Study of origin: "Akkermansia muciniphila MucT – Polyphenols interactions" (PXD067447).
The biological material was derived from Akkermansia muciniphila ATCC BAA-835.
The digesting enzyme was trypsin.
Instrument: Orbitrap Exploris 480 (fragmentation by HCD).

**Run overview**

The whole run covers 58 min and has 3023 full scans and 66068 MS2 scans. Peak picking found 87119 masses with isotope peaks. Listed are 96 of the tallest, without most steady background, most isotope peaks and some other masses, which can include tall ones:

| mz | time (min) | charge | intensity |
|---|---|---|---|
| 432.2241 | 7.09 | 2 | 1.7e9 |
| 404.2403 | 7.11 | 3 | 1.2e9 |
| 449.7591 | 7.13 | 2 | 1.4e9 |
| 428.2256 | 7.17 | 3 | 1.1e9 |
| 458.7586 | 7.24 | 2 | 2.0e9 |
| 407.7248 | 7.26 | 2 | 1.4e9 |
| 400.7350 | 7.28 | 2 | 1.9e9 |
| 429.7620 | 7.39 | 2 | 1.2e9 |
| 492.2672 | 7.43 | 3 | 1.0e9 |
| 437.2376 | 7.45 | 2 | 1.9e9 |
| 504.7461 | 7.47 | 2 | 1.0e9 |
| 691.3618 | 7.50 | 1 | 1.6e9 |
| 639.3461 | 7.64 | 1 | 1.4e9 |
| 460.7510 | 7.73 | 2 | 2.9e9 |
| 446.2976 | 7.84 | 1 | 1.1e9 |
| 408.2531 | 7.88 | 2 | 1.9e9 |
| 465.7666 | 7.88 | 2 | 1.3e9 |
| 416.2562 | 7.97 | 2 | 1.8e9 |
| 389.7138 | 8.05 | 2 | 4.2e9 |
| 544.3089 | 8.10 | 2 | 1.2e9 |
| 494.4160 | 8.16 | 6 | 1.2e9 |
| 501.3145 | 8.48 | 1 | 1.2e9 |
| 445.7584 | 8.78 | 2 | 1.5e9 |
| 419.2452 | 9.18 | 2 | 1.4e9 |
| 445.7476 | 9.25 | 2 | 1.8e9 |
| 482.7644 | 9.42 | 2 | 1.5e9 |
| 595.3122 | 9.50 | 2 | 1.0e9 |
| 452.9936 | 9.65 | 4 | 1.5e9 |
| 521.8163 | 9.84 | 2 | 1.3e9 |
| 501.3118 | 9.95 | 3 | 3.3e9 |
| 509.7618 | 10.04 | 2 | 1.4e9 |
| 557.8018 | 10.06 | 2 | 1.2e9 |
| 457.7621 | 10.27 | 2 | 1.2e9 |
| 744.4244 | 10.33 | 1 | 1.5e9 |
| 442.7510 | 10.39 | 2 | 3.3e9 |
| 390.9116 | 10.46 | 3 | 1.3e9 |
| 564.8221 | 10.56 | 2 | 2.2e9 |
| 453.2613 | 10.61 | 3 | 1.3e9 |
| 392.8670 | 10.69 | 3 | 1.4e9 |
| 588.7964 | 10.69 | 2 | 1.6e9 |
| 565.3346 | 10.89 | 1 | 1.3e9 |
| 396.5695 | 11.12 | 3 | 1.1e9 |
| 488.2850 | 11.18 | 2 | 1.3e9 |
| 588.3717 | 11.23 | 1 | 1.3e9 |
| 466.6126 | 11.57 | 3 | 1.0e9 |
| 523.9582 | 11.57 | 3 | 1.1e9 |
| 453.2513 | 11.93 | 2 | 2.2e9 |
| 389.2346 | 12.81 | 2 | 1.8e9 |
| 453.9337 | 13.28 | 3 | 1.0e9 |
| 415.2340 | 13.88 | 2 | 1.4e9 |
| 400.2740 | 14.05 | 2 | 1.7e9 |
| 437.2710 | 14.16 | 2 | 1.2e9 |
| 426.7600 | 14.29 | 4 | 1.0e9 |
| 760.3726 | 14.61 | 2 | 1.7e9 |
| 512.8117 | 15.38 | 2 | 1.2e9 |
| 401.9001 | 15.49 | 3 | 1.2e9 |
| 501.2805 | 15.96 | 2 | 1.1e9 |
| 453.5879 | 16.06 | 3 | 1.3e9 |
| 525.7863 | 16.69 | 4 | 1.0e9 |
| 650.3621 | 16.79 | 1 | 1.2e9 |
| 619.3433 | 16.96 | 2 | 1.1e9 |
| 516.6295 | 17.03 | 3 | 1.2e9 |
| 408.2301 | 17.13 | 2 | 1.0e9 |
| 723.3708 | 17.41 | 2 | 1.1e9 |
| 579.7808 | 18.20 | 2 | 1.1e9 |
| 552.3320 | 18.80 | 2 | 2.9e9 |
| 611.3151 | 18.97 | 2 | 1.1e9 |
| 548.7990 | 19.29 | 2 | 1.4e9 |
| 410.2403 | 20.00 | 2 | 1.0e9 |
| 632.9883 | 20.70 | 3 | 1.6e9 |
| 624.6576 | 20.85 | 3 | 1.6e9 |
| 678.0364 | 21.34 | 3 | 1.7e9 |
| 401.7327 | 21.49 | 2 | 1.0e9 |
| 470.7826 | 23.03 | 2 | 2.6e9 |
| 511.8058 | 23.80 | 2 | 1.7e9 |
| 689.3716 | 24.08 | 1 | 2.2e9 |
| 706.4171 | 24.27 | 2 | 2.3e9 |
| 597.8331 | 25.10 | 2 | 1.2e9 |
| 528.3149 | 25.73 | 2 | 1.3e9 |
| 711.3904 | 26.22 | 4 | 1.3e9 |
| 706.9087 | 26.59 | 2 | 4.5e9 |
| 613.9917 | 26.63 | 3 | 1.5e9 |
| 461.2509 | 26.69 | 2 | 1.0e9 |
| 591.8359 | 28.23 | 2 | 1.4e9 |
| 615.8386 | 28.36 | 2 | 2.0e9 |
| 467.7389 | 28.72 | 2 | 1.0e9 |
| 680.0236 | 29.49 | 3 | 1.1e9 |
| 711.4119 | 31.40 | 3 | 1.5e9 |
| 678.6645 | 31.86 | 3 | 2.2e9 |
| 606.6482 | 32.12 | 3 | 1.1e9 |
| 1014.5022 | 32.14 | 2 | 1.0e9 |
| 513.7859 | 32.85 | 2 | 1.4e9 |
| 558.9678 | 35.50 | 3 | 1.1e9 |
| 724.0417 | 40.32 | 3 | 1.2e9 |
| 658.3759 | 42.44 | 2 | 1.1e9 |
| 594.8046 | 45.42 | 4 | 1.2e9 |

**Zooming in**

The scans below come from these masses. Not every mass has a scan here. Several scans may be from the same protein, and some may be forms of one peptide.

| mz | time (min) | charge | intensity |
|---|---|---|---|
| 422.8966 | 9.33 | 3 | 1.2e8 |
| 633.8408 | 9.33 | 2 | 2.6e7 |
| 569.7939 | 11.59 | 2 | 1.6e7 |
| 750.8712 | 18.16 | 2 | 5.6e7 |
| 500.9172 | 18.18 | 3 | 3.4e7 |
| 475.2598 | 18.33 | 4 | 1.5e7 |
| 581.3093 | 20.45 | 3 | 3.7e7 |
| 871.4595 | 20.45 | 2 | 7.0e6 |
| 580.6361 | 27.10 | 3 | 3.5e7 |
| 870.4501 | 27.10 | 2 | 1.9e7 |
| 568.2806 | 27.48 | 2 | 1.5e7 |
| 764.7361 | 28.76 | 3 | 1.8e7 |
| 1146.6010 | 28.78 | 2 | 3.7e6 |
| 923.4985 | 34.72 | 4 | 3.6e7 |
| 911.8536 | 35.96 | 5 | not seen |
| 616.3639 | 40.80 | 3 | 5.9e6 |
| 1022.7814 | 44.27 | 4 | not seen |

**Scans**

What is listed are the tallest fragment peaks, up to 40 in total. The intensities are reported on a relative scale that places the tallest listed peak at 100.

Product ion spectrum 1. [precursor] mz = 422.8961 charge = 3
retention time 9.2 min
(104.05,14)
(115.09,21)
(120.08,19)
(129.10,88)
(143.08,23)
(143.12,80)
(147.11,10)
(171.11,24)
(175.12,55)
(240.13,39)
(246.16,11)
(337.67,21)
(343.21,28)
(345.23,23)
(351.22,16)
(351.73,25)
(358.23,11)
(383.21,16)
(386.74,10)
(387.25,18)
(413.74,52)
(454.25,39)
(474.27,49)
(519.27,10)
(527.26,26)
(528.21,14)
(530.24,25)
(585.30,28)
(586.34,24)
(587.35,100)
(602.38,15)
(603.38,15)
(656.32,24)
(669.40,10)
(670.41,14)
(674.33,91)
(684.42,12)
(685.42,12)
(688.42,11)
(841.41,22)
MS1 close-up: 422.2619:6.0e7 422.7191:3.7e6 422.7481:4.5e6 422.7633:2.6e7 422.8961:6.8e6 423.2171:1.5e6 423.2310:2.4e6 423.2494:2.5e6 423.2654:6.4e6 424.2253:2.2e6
Leading candidate: KTPVNAAMAAHR
Confidence: secure
Source protein: N5-carboxyaminoimidazole ribonucleotide mutase (purE, B2ULR5)
Ion assignments: {"175.12": "y1", "454.25": "y4", "585.30": "y5", "656.32": "y6", "841.41": "y8", "383.21": "y3", "104.05": "immonium M", "519.27": "y10^2+"}

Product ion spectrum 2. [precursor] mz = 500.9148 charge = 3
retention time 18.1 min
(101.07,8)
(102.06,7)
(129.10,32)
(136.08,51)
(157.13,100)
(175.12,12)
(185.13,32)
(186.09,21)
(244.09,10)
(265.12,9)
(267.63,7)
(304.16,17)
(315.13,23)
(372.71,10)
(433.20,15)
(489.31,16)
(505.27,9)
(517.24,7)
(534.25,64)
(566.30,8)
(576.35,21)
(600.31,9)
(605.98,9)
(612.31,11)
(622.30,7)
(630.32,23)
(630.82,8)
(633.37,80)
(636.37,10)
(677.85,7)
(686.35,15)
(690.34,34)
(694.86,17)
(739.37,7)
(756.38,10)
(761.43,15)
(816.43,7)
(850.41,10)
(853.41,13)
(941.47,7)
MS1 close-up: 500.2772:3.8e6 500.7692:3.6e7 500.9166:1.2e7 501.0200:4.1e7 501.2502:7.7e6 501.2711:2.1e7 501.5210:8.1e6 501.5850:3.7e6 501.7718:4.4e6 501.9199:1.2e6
Leading candidate: EYNKIYGVTEER
Confidence: secure
Source protein: Aspartate carbamoyltransferase catalytic subunit (pyrB, B2ULR3)
Ion assignments: {"534.25": "y4", "136.08": "immonium Y", "690.34": "y6", "630.32": "b5-H2O", "304.16": "y2", "686.35": "y11^2+", "433.20": "y3", "175.12": "y1", "850.41": "b7-H2O", "265.12": "a2", "517.24": "b4-H2O", "267.63": "y4^2+", "102.06": "a1"}
Apparently also in the isolation window: ALANEIKEAANNQGSSVRK/4 at m/z 500.77, with b2 185.13, y4 489.31, y5 576.35, y6 633.37, y7 761.43

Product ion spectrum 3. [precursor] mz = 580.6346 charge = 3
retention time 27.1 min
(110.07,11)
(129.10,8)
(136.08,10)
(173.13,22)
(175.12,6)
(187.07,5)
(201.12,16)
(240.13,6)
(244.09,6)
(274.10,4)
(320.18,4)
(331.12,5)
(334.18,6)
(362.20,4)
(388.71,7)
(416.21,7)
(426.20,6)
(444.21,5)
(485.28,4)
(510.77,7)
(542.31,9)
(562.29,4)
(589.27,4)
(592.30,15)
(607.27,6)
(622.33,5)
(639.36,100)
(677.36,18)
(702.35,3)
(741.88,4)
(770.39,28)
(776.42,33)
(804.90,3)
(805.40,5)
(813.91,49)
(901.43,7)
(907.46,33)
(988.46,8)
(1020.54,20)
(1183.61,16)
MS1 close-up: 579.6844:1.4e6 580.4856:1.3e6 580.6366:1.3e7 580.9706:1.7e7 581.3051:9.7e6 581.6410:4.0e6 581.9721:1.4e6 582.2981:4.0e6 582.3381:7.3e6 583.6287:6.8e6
Leading candidate: ISGEGLYIMHPGPVNR
Confidence: secure
Source protein: Aspartate carbamoyltransferase catalytic subunit (pyrB, B2ULR3)
Ion assignments: {"639.36": "y6", "813.91": "y15^2+", "907.46": "y8", "776.42": "y7", "770.39": "y14^2+", "173.13": "a2", "1020.54": "y9", "677.36": "y12^2+", "1183.61": "y10", "201.12": "b2", "592.30": "y10^2+", "110.07": "immonium H", "136.08": "immonium Y", "542.31": "y5", "388.71": "y7^2+", "416.21": "a5", "510.77": "y9^2+", "334.18": "GLY internal", "240.13": "b3-H2O", "175.12": "y1", "244.09": "GEG internal", "426.20": "b5-H2O", "622.33": "y6-NH3", "187.07": "GE internal", "444.21": "b5", "805.40": "y15-H2O^2+ iso1", "331.12": "SGEG internal", "485.28": "y4", "320.18": "y6^2+", "741.88": "y13^2+", "274.10": "SGE internal", "804.90": "y15-H2O^2+", "702.35": "b7-H2O"}

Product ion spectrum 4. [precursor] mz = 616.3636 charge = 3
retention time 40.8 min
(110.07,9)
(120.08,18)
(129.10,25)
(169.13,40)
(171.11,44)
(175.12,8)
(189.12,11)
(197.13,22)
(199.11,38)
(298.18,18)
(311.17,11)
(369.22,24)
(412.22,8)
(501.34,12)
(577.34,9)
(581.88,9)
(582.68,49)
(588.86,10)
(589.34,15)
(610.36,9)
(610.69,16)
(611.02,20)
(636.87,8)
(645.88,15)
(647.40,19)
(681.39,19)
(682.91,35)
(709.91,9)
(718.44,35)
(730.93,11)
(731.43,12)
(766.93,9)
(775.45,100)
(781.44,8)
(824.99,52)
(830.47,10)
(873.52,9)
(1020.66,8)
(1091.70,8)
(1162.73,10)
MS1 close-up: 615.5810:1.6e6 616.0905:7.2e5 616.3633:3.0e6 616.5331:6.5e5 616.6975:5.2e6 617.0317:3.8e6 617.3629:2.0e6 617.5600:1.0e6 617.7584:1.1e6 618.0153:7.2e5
Leading candidate: TPVNAAMAAHRILKLAGL
Confidence: secure
Source protein: N5-carboxyaminoimidazole ribonucleotide mutase (purE, B2ULR5)
Ion assignments: {"775.45": "y15^2+", "824.99": "y16^2+", "582.68": "y17^3+", "171.11": "a2", "169.13": "PV-CO internal", "199.11": "b2", "682.91": "y13^2+", "718.44": "y14^2+", "197.13": "PV internal", "611.02": "parent-NH3^3+ iso1", "647.40": "y12^2+", "298.18": "b3", "610.69": "parent-NH3^3+", "501.34": "y5", "311.17": "PVN internal", "189.12": "y2", "1162.73": "y11", "581.88": "y11^2+", "873.52": "y17^2+", "766.93": "y15-NH3^2+", "610.36": "parent-H2O^3+", "110.07": "immonium H", "1020.66": "y9", "412.22": "b4", "1091.70": "y10"}

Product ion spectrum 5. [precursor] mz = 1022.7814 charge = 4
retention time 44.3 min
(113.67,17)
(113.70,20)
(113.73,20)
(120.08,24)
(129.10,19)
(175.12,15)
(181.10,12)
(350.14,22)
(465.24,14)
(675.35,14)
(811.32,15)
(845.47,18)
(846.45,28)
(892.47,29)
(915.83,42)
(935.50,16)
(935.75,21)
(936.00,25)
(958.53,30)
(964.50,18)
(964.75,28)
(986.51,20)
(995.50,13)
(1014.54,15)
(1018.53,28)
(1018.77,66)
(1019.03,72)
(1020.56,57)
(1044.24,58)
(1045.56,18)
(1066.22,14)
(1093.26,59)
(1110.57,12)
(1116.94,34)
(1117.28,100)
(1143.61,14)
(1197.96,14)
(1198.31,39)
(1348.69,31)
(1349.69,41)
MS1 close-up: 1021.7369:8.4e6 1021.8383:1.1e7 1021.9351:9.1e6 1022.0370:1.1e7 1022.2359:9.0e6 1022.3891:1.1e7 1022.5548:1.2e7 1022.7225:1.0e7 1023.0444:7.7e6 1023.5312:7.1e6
Leading candidate: FSDFNEAFAWKPDVIYLLRVQKERQDAPFFPSAR
Confidence: probable
Source protein: Aspartate carbamoyltransferase catalytic subunit (pyrB, B2ULR3)
Ion assignments: {"1117.28": "y28^3+ iso1", "1019.03": "parent-NH3^4+ iso2", "1018.77": "parent-NH3^4+ iso1", "1093.26": "y27^3+", "1044.24": "y26^3+", "1020.56": "y25^3+", "915.83": "y23^3+", "1198.31": "y30^3+ iso1", "1116.94": "y28^3+", "958.53": "y24^3+", "892.47": "y8", "1018.53": "parent-NH3^4+", "936.00": "y31^4+ iso2", "120.08": "immonium F", "350.14": "b3", "935.75": "y31^4+ iso1", "935.50": "y31^4+", "1014.54": "y17-NH3^2+", "811.32": "b7", "175.12": "y1", "1197.96": "y30^3+", "1066.22": "b26^3+"}

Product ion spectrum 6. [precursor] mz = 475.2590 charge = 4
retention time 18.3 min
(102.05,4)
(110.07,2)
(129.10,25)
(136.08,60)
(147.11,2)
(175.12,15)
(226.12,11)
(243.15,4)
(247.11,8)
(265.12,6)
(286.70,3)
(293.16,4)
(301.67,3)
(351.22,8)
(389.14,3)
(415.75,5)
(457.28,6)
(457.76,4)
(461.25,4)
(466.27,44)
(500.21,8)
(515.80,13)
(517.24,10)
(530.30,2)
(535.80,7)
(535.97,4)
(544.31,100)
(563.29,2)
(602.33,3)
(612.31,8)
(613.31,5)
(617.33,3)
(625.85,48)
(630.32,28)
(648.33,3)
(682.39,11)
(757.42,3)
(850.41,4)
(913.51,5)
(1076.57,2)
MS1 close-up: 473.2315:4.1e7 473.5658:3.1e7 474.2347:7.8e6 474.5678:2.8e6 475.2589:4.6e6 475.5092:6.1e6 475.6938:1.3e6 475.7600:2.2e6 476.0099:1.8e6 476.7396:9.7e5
Leading candidate: EYNKIYGVTEERLKR
Confidence: secure
Source protein: Aspartate carbamoyltransferase catalytic subunit (pyrB, B2ULR3)
Ion assignments: {"544.31": "y9^2+", "136.08": "immonium Y", "625.85": "y10^2+", "466.27": "y7^2+", "630.32": "b5-H2O", "175.12": "y1", "515.80": "y8^2+", "682.39": "y11^2+", "517.24": "b4-H2O", "351.22": "y5^2+", "535.80": "y9-NH3^2+", "265.12": "a2", "415.75": "y6^2+", "850.41": "b7-H2O", "243.15": "NK internal", "535.97": "y13^3+", "102.05": "a1", "457.76": "y7-NH3^2+", "648.33": "b5", "617.33": "y10-NH3^2+", "286.70": "y4^2+"}

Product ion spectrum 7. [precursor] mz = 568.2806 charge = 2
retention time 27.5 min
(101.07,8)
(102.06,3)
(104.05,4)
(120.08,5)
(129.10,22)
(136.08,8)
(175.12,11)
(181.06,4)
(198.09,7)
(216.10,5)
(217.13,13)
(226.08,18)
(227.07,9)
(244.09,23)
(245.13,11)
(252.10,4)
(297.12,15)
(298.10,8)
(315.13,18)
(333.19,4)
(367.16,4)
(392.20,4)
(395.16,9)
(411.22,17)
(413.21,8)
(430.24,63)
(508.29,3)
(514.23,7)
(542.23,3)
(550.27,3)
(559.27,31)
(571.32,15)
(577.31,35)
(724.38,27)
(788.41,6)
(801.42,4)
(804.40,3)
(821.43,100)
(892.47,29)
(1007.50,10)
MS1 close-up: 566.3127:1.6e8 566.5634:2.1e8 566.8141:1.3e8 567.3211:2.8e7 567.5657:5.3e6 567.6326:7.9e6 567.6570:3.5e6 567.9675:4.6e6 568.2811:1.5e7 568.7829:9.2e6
Leading candidate: QDAPFFPSAR
Confidence: secure
Source protein: Aspartate carbamoyltransferase catalytic subunit (pyrB, B2ULR3)
Ion assignments: {"821.43": "y7", "430.24": "y4", "577.31": "y5", "559.27": "parent-H2O^2+", "892.47": "y8", "724.38": "y6", "244.09": "b2", "315.13": "b3", "226.08": "b2-H2O", "411.22": "y7^2+", "297.12": "b3-H2O", "217.13": "PF-CO internal", "175.12": "y1", "245.13": "PF internal", "1007.50": "y9", "395.16": "b4-NH3", "227.07": "b2-NH3", "101.07": "a1", "298.10": "b3-NH3", "413.21": "y4-NH3", "120.08": "immonium F", "216.10": "a2", "392.20": "PFF internal", "333.19": "y3", "542.23": "b5-NH3", "804.40": "y7-NH3"}

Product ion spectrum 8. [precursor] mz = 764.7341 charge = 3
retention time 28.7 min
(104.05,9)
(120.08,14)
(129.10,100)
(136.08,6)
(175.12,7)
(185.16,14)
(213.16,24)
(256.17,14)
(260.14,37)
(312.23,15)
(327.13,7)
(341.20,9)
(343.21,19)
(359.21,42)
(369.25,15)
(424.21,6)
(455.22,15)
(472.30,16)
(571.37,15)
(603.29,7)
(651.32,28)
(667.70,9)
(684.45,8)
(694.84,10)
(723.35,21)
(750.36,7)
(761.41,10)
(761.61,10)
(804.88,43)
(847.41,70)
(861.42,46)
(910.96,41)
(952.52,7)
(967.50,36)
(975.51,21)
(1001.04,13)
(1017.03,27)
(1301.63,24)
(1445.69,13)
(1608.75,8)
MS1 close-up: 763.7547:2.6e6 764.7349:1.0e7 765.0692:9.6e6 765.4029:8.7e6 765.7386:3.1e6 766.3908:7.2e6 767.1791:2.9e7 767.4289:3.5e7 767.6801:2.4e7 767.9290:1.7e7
Leading candidate: MKVIVIYGSPNDKPFMEPAR
Confidence: secure
Source protein: N5-carboxyaminoimidazole ribonucleotide mutase (purE, B2ULR5)
Ion assignments: {"847.41": "y7", "861.42": "y15^2+", "804.88": "y14^2+", "359.21": "b3", "910.96": "y16^2+", "260.14": "b2", "967.50": "y17^2+", "651.32": "y11^2+", "1017.03": "y18^2+", "213.16": "VI internal", "1301.63": "y11", "723.35": "y13^2+", "975.51": "y8", "343.21": "y3", "455.22": "y4-NH3", "312.23": "VIV internal", "571.37": "b5", "120.08": "immonium F", "185.16": "VI-CO internal", "1445.69": "y13", "694.84": "y12^2+", "341.20": "b3-H2O", "104.05": "immonium M", "1608.75": "y14", "684.45": "b6", "175.12": "y1", "327.13": "PND internal", "750.36": "y6", "603.29": "y5", "424.21": "y7^2+", "136.08": "immonium Y"}

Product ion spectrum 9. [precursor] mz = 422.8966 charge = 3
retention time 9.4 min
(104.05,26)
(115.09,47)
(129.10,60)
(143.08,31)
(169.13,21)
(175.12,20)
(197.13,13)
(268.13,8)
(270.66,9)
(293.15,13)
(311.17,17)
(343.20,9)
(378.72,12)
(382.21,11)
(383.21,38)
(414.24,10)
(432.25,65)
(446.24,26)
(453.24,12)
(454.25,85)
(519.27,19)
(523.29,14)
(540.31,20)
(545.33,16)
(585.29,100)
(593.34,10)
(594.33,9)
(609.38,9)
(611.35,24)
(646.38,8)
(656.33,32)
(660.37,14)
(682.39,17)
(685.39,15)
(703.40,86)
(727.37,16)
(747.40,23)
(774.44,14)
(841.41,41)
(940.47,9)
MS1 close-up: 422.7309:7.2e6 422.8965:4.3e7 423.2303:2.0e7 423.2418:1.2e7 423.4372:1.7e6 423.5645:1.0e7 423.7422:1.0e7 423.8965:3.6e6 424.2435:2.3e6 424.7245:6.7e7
The same precursor as scan 1 and at about the same time. Recurring here: scan 1's y1, y3, y4, y5, y6, y8 and y10^2+.
Leading candidate: KTPVNAAMAAHR
Confidence: secure
Source protein: N5-carboxyaminoimidazole ribonucleotide mutase (purE, B2ULR5)
Ion assignments: {"585.29": "y5", "454.25": "y4", "841.41": "y8", "383.21": "y3", "656.33": "y6", "104.05": "immonium M", "611.35": "b6", "169.13": "PV-CO internal", "540.31": "b5", "175.12": "y1", "519.27": "y10^2+", "682.39": "b7", "311.17": "PVN internal", "727.37": "y7", "523.29": "b5-NH3", "197.13": "PV internal", "293.15": "y5^2+", "453.24": "PVNAA internal", "382.21": "PVNA internal", "593.34": "b6-H2O", "594.33": "b6-NH3", "270.66": "b5^2+", "940.47": "y9"}
Apparently also in the isolation window: AAGTLPSTK/2 at m/z 423.24, with b2 143.08, b5 414.24, y4 432.25, y5 545.33, y6 646.38, y7 703.40

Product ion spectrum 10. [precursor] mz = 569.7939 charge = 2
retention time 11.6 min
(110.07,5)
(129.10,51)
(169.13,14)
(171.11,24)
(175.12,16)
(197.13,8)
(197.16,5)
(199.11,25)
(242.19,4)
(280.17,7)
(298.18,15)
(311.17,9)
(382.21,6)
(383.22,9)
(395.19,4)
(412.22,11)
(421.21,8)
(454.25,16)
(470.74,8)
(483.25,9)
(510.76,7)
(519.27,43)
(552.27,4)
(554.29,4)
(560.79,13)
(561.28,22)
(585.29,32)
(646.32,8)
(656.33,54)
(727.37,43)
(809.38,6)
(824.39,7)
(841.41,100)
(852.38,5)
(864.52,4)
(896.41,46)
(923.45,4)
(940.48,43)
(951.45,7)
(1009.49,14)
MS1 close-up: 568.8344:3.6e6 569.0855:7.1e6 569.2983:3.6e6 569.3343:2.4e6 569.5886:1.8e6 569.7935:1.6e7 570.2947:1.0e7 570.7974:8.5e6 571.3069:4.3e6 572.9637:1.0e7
Relative to scan 1, the neutral mass is about 128.09 Da lighter. Recurring here: scan 1's y1, y3, y4, y5, y6, y8 and y10^2+.
Leading candidate: TPVNAAMAAHR
Confidence: secure
Source protein: N5-carboxyaminoimidazole ribonucleotide mutase (purE, B2ULR5)
Ion assignments: {"841.41": "y8", "656.33": "y6", "519.27": "y10^2+", "940.48": "y9", "727.37": "y7", "585.29": "y5", "199.11": "b2", "171.11": "a2", "561.28": "parent-NH3^2+", "454.25": "y4", "175.12": "y1", "298.18": "b3", "169.13": "PV-CO internal", "560.79": "parent-H2O^2+", "412.22": "b4", "383.22": "y3", "311.17": "PVN internal", "483.25": "b5", "197.13": "PV internal", "470.74": "y9^2+", "421.21": "y8^2+", "280.17": "b3-H2O", "824.39": "y8-NH3", "510.76": "y10-NH3^2+", "382.21": "PVNA internal", "110.07": "immonium H", "395.19": "b4-NH3", "554.29": "b6", "923.45": "y9-NH3"}
Apparently also in the isolation window: KISYGEGVER/2 at m/z 569.30, with b2 242.19, y6 646.32, y7 809.38, y8 896.41, y9 1009.49

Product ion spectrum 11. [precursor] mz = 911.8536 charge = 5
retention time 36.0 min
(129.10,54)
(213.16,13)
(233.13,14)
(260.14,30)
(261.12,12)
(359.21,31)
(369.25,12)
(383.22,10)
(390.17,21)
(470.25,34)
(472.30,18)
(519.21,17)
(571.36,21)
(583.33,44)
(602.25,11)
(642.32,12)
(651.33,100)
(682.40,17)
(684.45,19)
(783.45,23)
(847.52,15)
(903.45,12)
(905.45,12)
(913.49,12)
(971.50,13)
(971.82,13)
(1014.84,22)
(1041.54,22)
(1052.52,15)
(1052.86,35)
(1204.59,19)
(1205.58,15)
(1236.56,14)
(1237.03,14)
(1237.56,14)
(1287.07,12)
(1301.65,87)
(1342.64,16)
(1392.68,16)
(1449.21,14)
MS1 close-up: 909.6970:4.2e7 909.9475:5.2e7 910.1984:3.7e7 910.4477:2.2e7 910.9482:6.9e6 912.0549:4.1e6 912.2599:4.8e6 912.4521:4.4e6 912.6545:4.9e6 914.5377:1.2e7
Relative to scan 8, the neutral mass is about 2263.05 Da heavier. The peaks in common include scan 8's b2, b3, b5 and b6.
Leading candidate: MKVIVIYGSPNDKPFMEPAREYFAQENVPYEETVLSAHR
Confidence: probable
Source protein: N5-carboxyaminoimidazole ribonucleotide mutase (purE, B2ULR5)
Ion assignments: {"651.33": "y11^2+", "1301.65": "y11", "583.33": "y5", "1052.86": "b27^3+ iso1", "470.25": "y4", "359.21": "b3", "260.14": "b2", "783.45": "y7", "1041.54": "y9", "571.36": "b5", "390.17": "PYE internal", "1204.59": "y10", "684.45": "b6", "472.30": "b4", "682.40": "y6", "519.21": "PYEE internal", "1052.52": "b27^3+", "847.52": "b7", "213.16": "VI internal", "971.50": "b25^3+", "642.32": "y11-H2O^2+", "383.22": "y3"}

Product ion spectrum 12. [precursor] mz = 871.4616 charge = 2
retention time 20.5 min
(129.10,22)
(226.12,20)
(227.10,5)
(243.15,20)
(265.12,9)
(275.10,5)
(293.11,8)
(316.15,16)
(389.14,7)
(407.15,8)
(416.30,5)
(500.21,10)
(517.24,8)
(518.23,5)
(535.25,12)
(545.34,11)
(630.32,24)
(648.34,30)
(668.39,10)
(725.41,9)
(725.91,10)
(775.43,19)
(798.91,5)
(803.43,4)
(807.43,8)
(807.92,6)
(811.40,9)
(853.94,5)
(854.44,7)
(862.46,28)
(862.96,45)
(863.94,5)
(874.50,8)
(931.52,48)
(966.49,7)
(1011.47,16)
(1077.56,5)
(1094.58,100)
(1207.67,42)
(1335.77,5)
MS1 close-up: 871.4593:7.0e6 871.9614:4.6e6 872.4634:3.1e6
Compared with scan 2, this peptide measures about 241.19 Da heavier. Shifted by that mass: scan 2's y1 to 416.30 (y3 here), y2 to 545.34 (y4 here), y4 to 775.43 (y6 here), y6 to 931.52 (y8 here).
Leading candidate: EYNKIYGVTEERLK
Confidence: secure
Source protein: Aspartate carbamoyltransferase catalytic subunit (pyrB, B2ULR3)
Ion assignments: {"1094.58": "y9", "931.52": "y8", "862.96": "parent-H2O^2+ iso1", "1207.67": "y10", "648.34": "b5", "862.46": "parent-H2O^2+", "630.32": "b5-H2O", "129.10": "y1-H2O", "243.15": "NK internal", "775.43": "y6", "535.25": "b4", "545.34": "y4", "725.91": "y12^2+ iso1", "668.39": "y11^2+", "725.41": "y12^2+", "811.40": "b6", "265.12": "a2", "293.11": "b2", "407.15": "b3", "517.24": "b4-H2O", "874.50": "y7", "1335.77": "y11", "416.30": "y3", "275.10": "b2-H2O", "518.23": "b4-NH3", "1077.56": "y9-NH3"}

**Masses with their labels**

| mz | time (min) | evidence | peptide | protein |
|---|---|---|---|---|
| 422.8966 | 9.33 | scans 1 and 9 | KTPVNAAMAAHR | purE |
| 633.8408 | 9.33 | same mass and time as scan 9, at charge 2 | KTPVNAAMAAHR | purE |
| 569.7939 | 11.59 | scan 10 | TPVNAAMAAHR | purE |
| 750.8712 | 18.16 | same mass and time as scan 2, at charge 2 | EYNKIYGVTEER | pyrB |
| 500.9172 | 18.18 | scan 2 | EYNKIYGVTEER | pyrB |
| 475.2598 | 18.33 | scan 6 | EYNKIYGVTEERLKR | pyrB |
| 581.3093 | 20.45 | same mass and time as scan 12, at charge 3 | EYNKIYGVTEERLK | pyrB |
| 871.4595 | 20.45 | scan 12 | EYNKIYGVTEERLK | pyrB |
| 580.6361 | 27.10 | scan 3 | ISGEGLYIMHPGPVNR | pyrB |
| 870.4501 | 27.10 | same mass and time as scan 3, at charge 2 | ISGEGLYIMHPGPVNR | pyrB |
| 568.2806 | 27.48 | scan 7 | QDAPFFPSAR | pyrB |
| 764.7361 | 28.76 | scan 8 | MKVIVIYGSPNDKPFMEPAR | purE |
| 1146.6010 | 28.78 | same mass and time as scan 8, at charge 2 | MKVIVIYGSPNDKPFMEPAR | purE |
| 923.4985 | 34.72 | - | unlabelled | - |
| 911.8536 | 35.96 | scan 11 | MKVIVIYGSPNDKPFMEPAREYFAQENVPYEETVLSAHR | purE |
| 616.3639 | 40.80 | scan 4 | TPVNAAMAAHRILKLAGL | purE |
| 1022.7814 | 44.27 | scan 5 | FSDFNEAFAWKPDVIYLLRVQKERQDAPFFPSAR | pyrB |

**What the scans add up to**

- Scans 1, 4, 8, 9, 10 and 11: 5 peptides of N5-carboxyaminoimidazole ribonucleotide mutase (purE, B2ULR5). These scans cover residues 1-39 and 118-136 of its 136 residues.
- Scans 2, 3, 5, 6, 7 and 12: 6 peptides of Aspartate carbamoyltransferase catalytic subunit (pyrB, B2ULR3). These scans cover residues 205-269 of its 309 residues.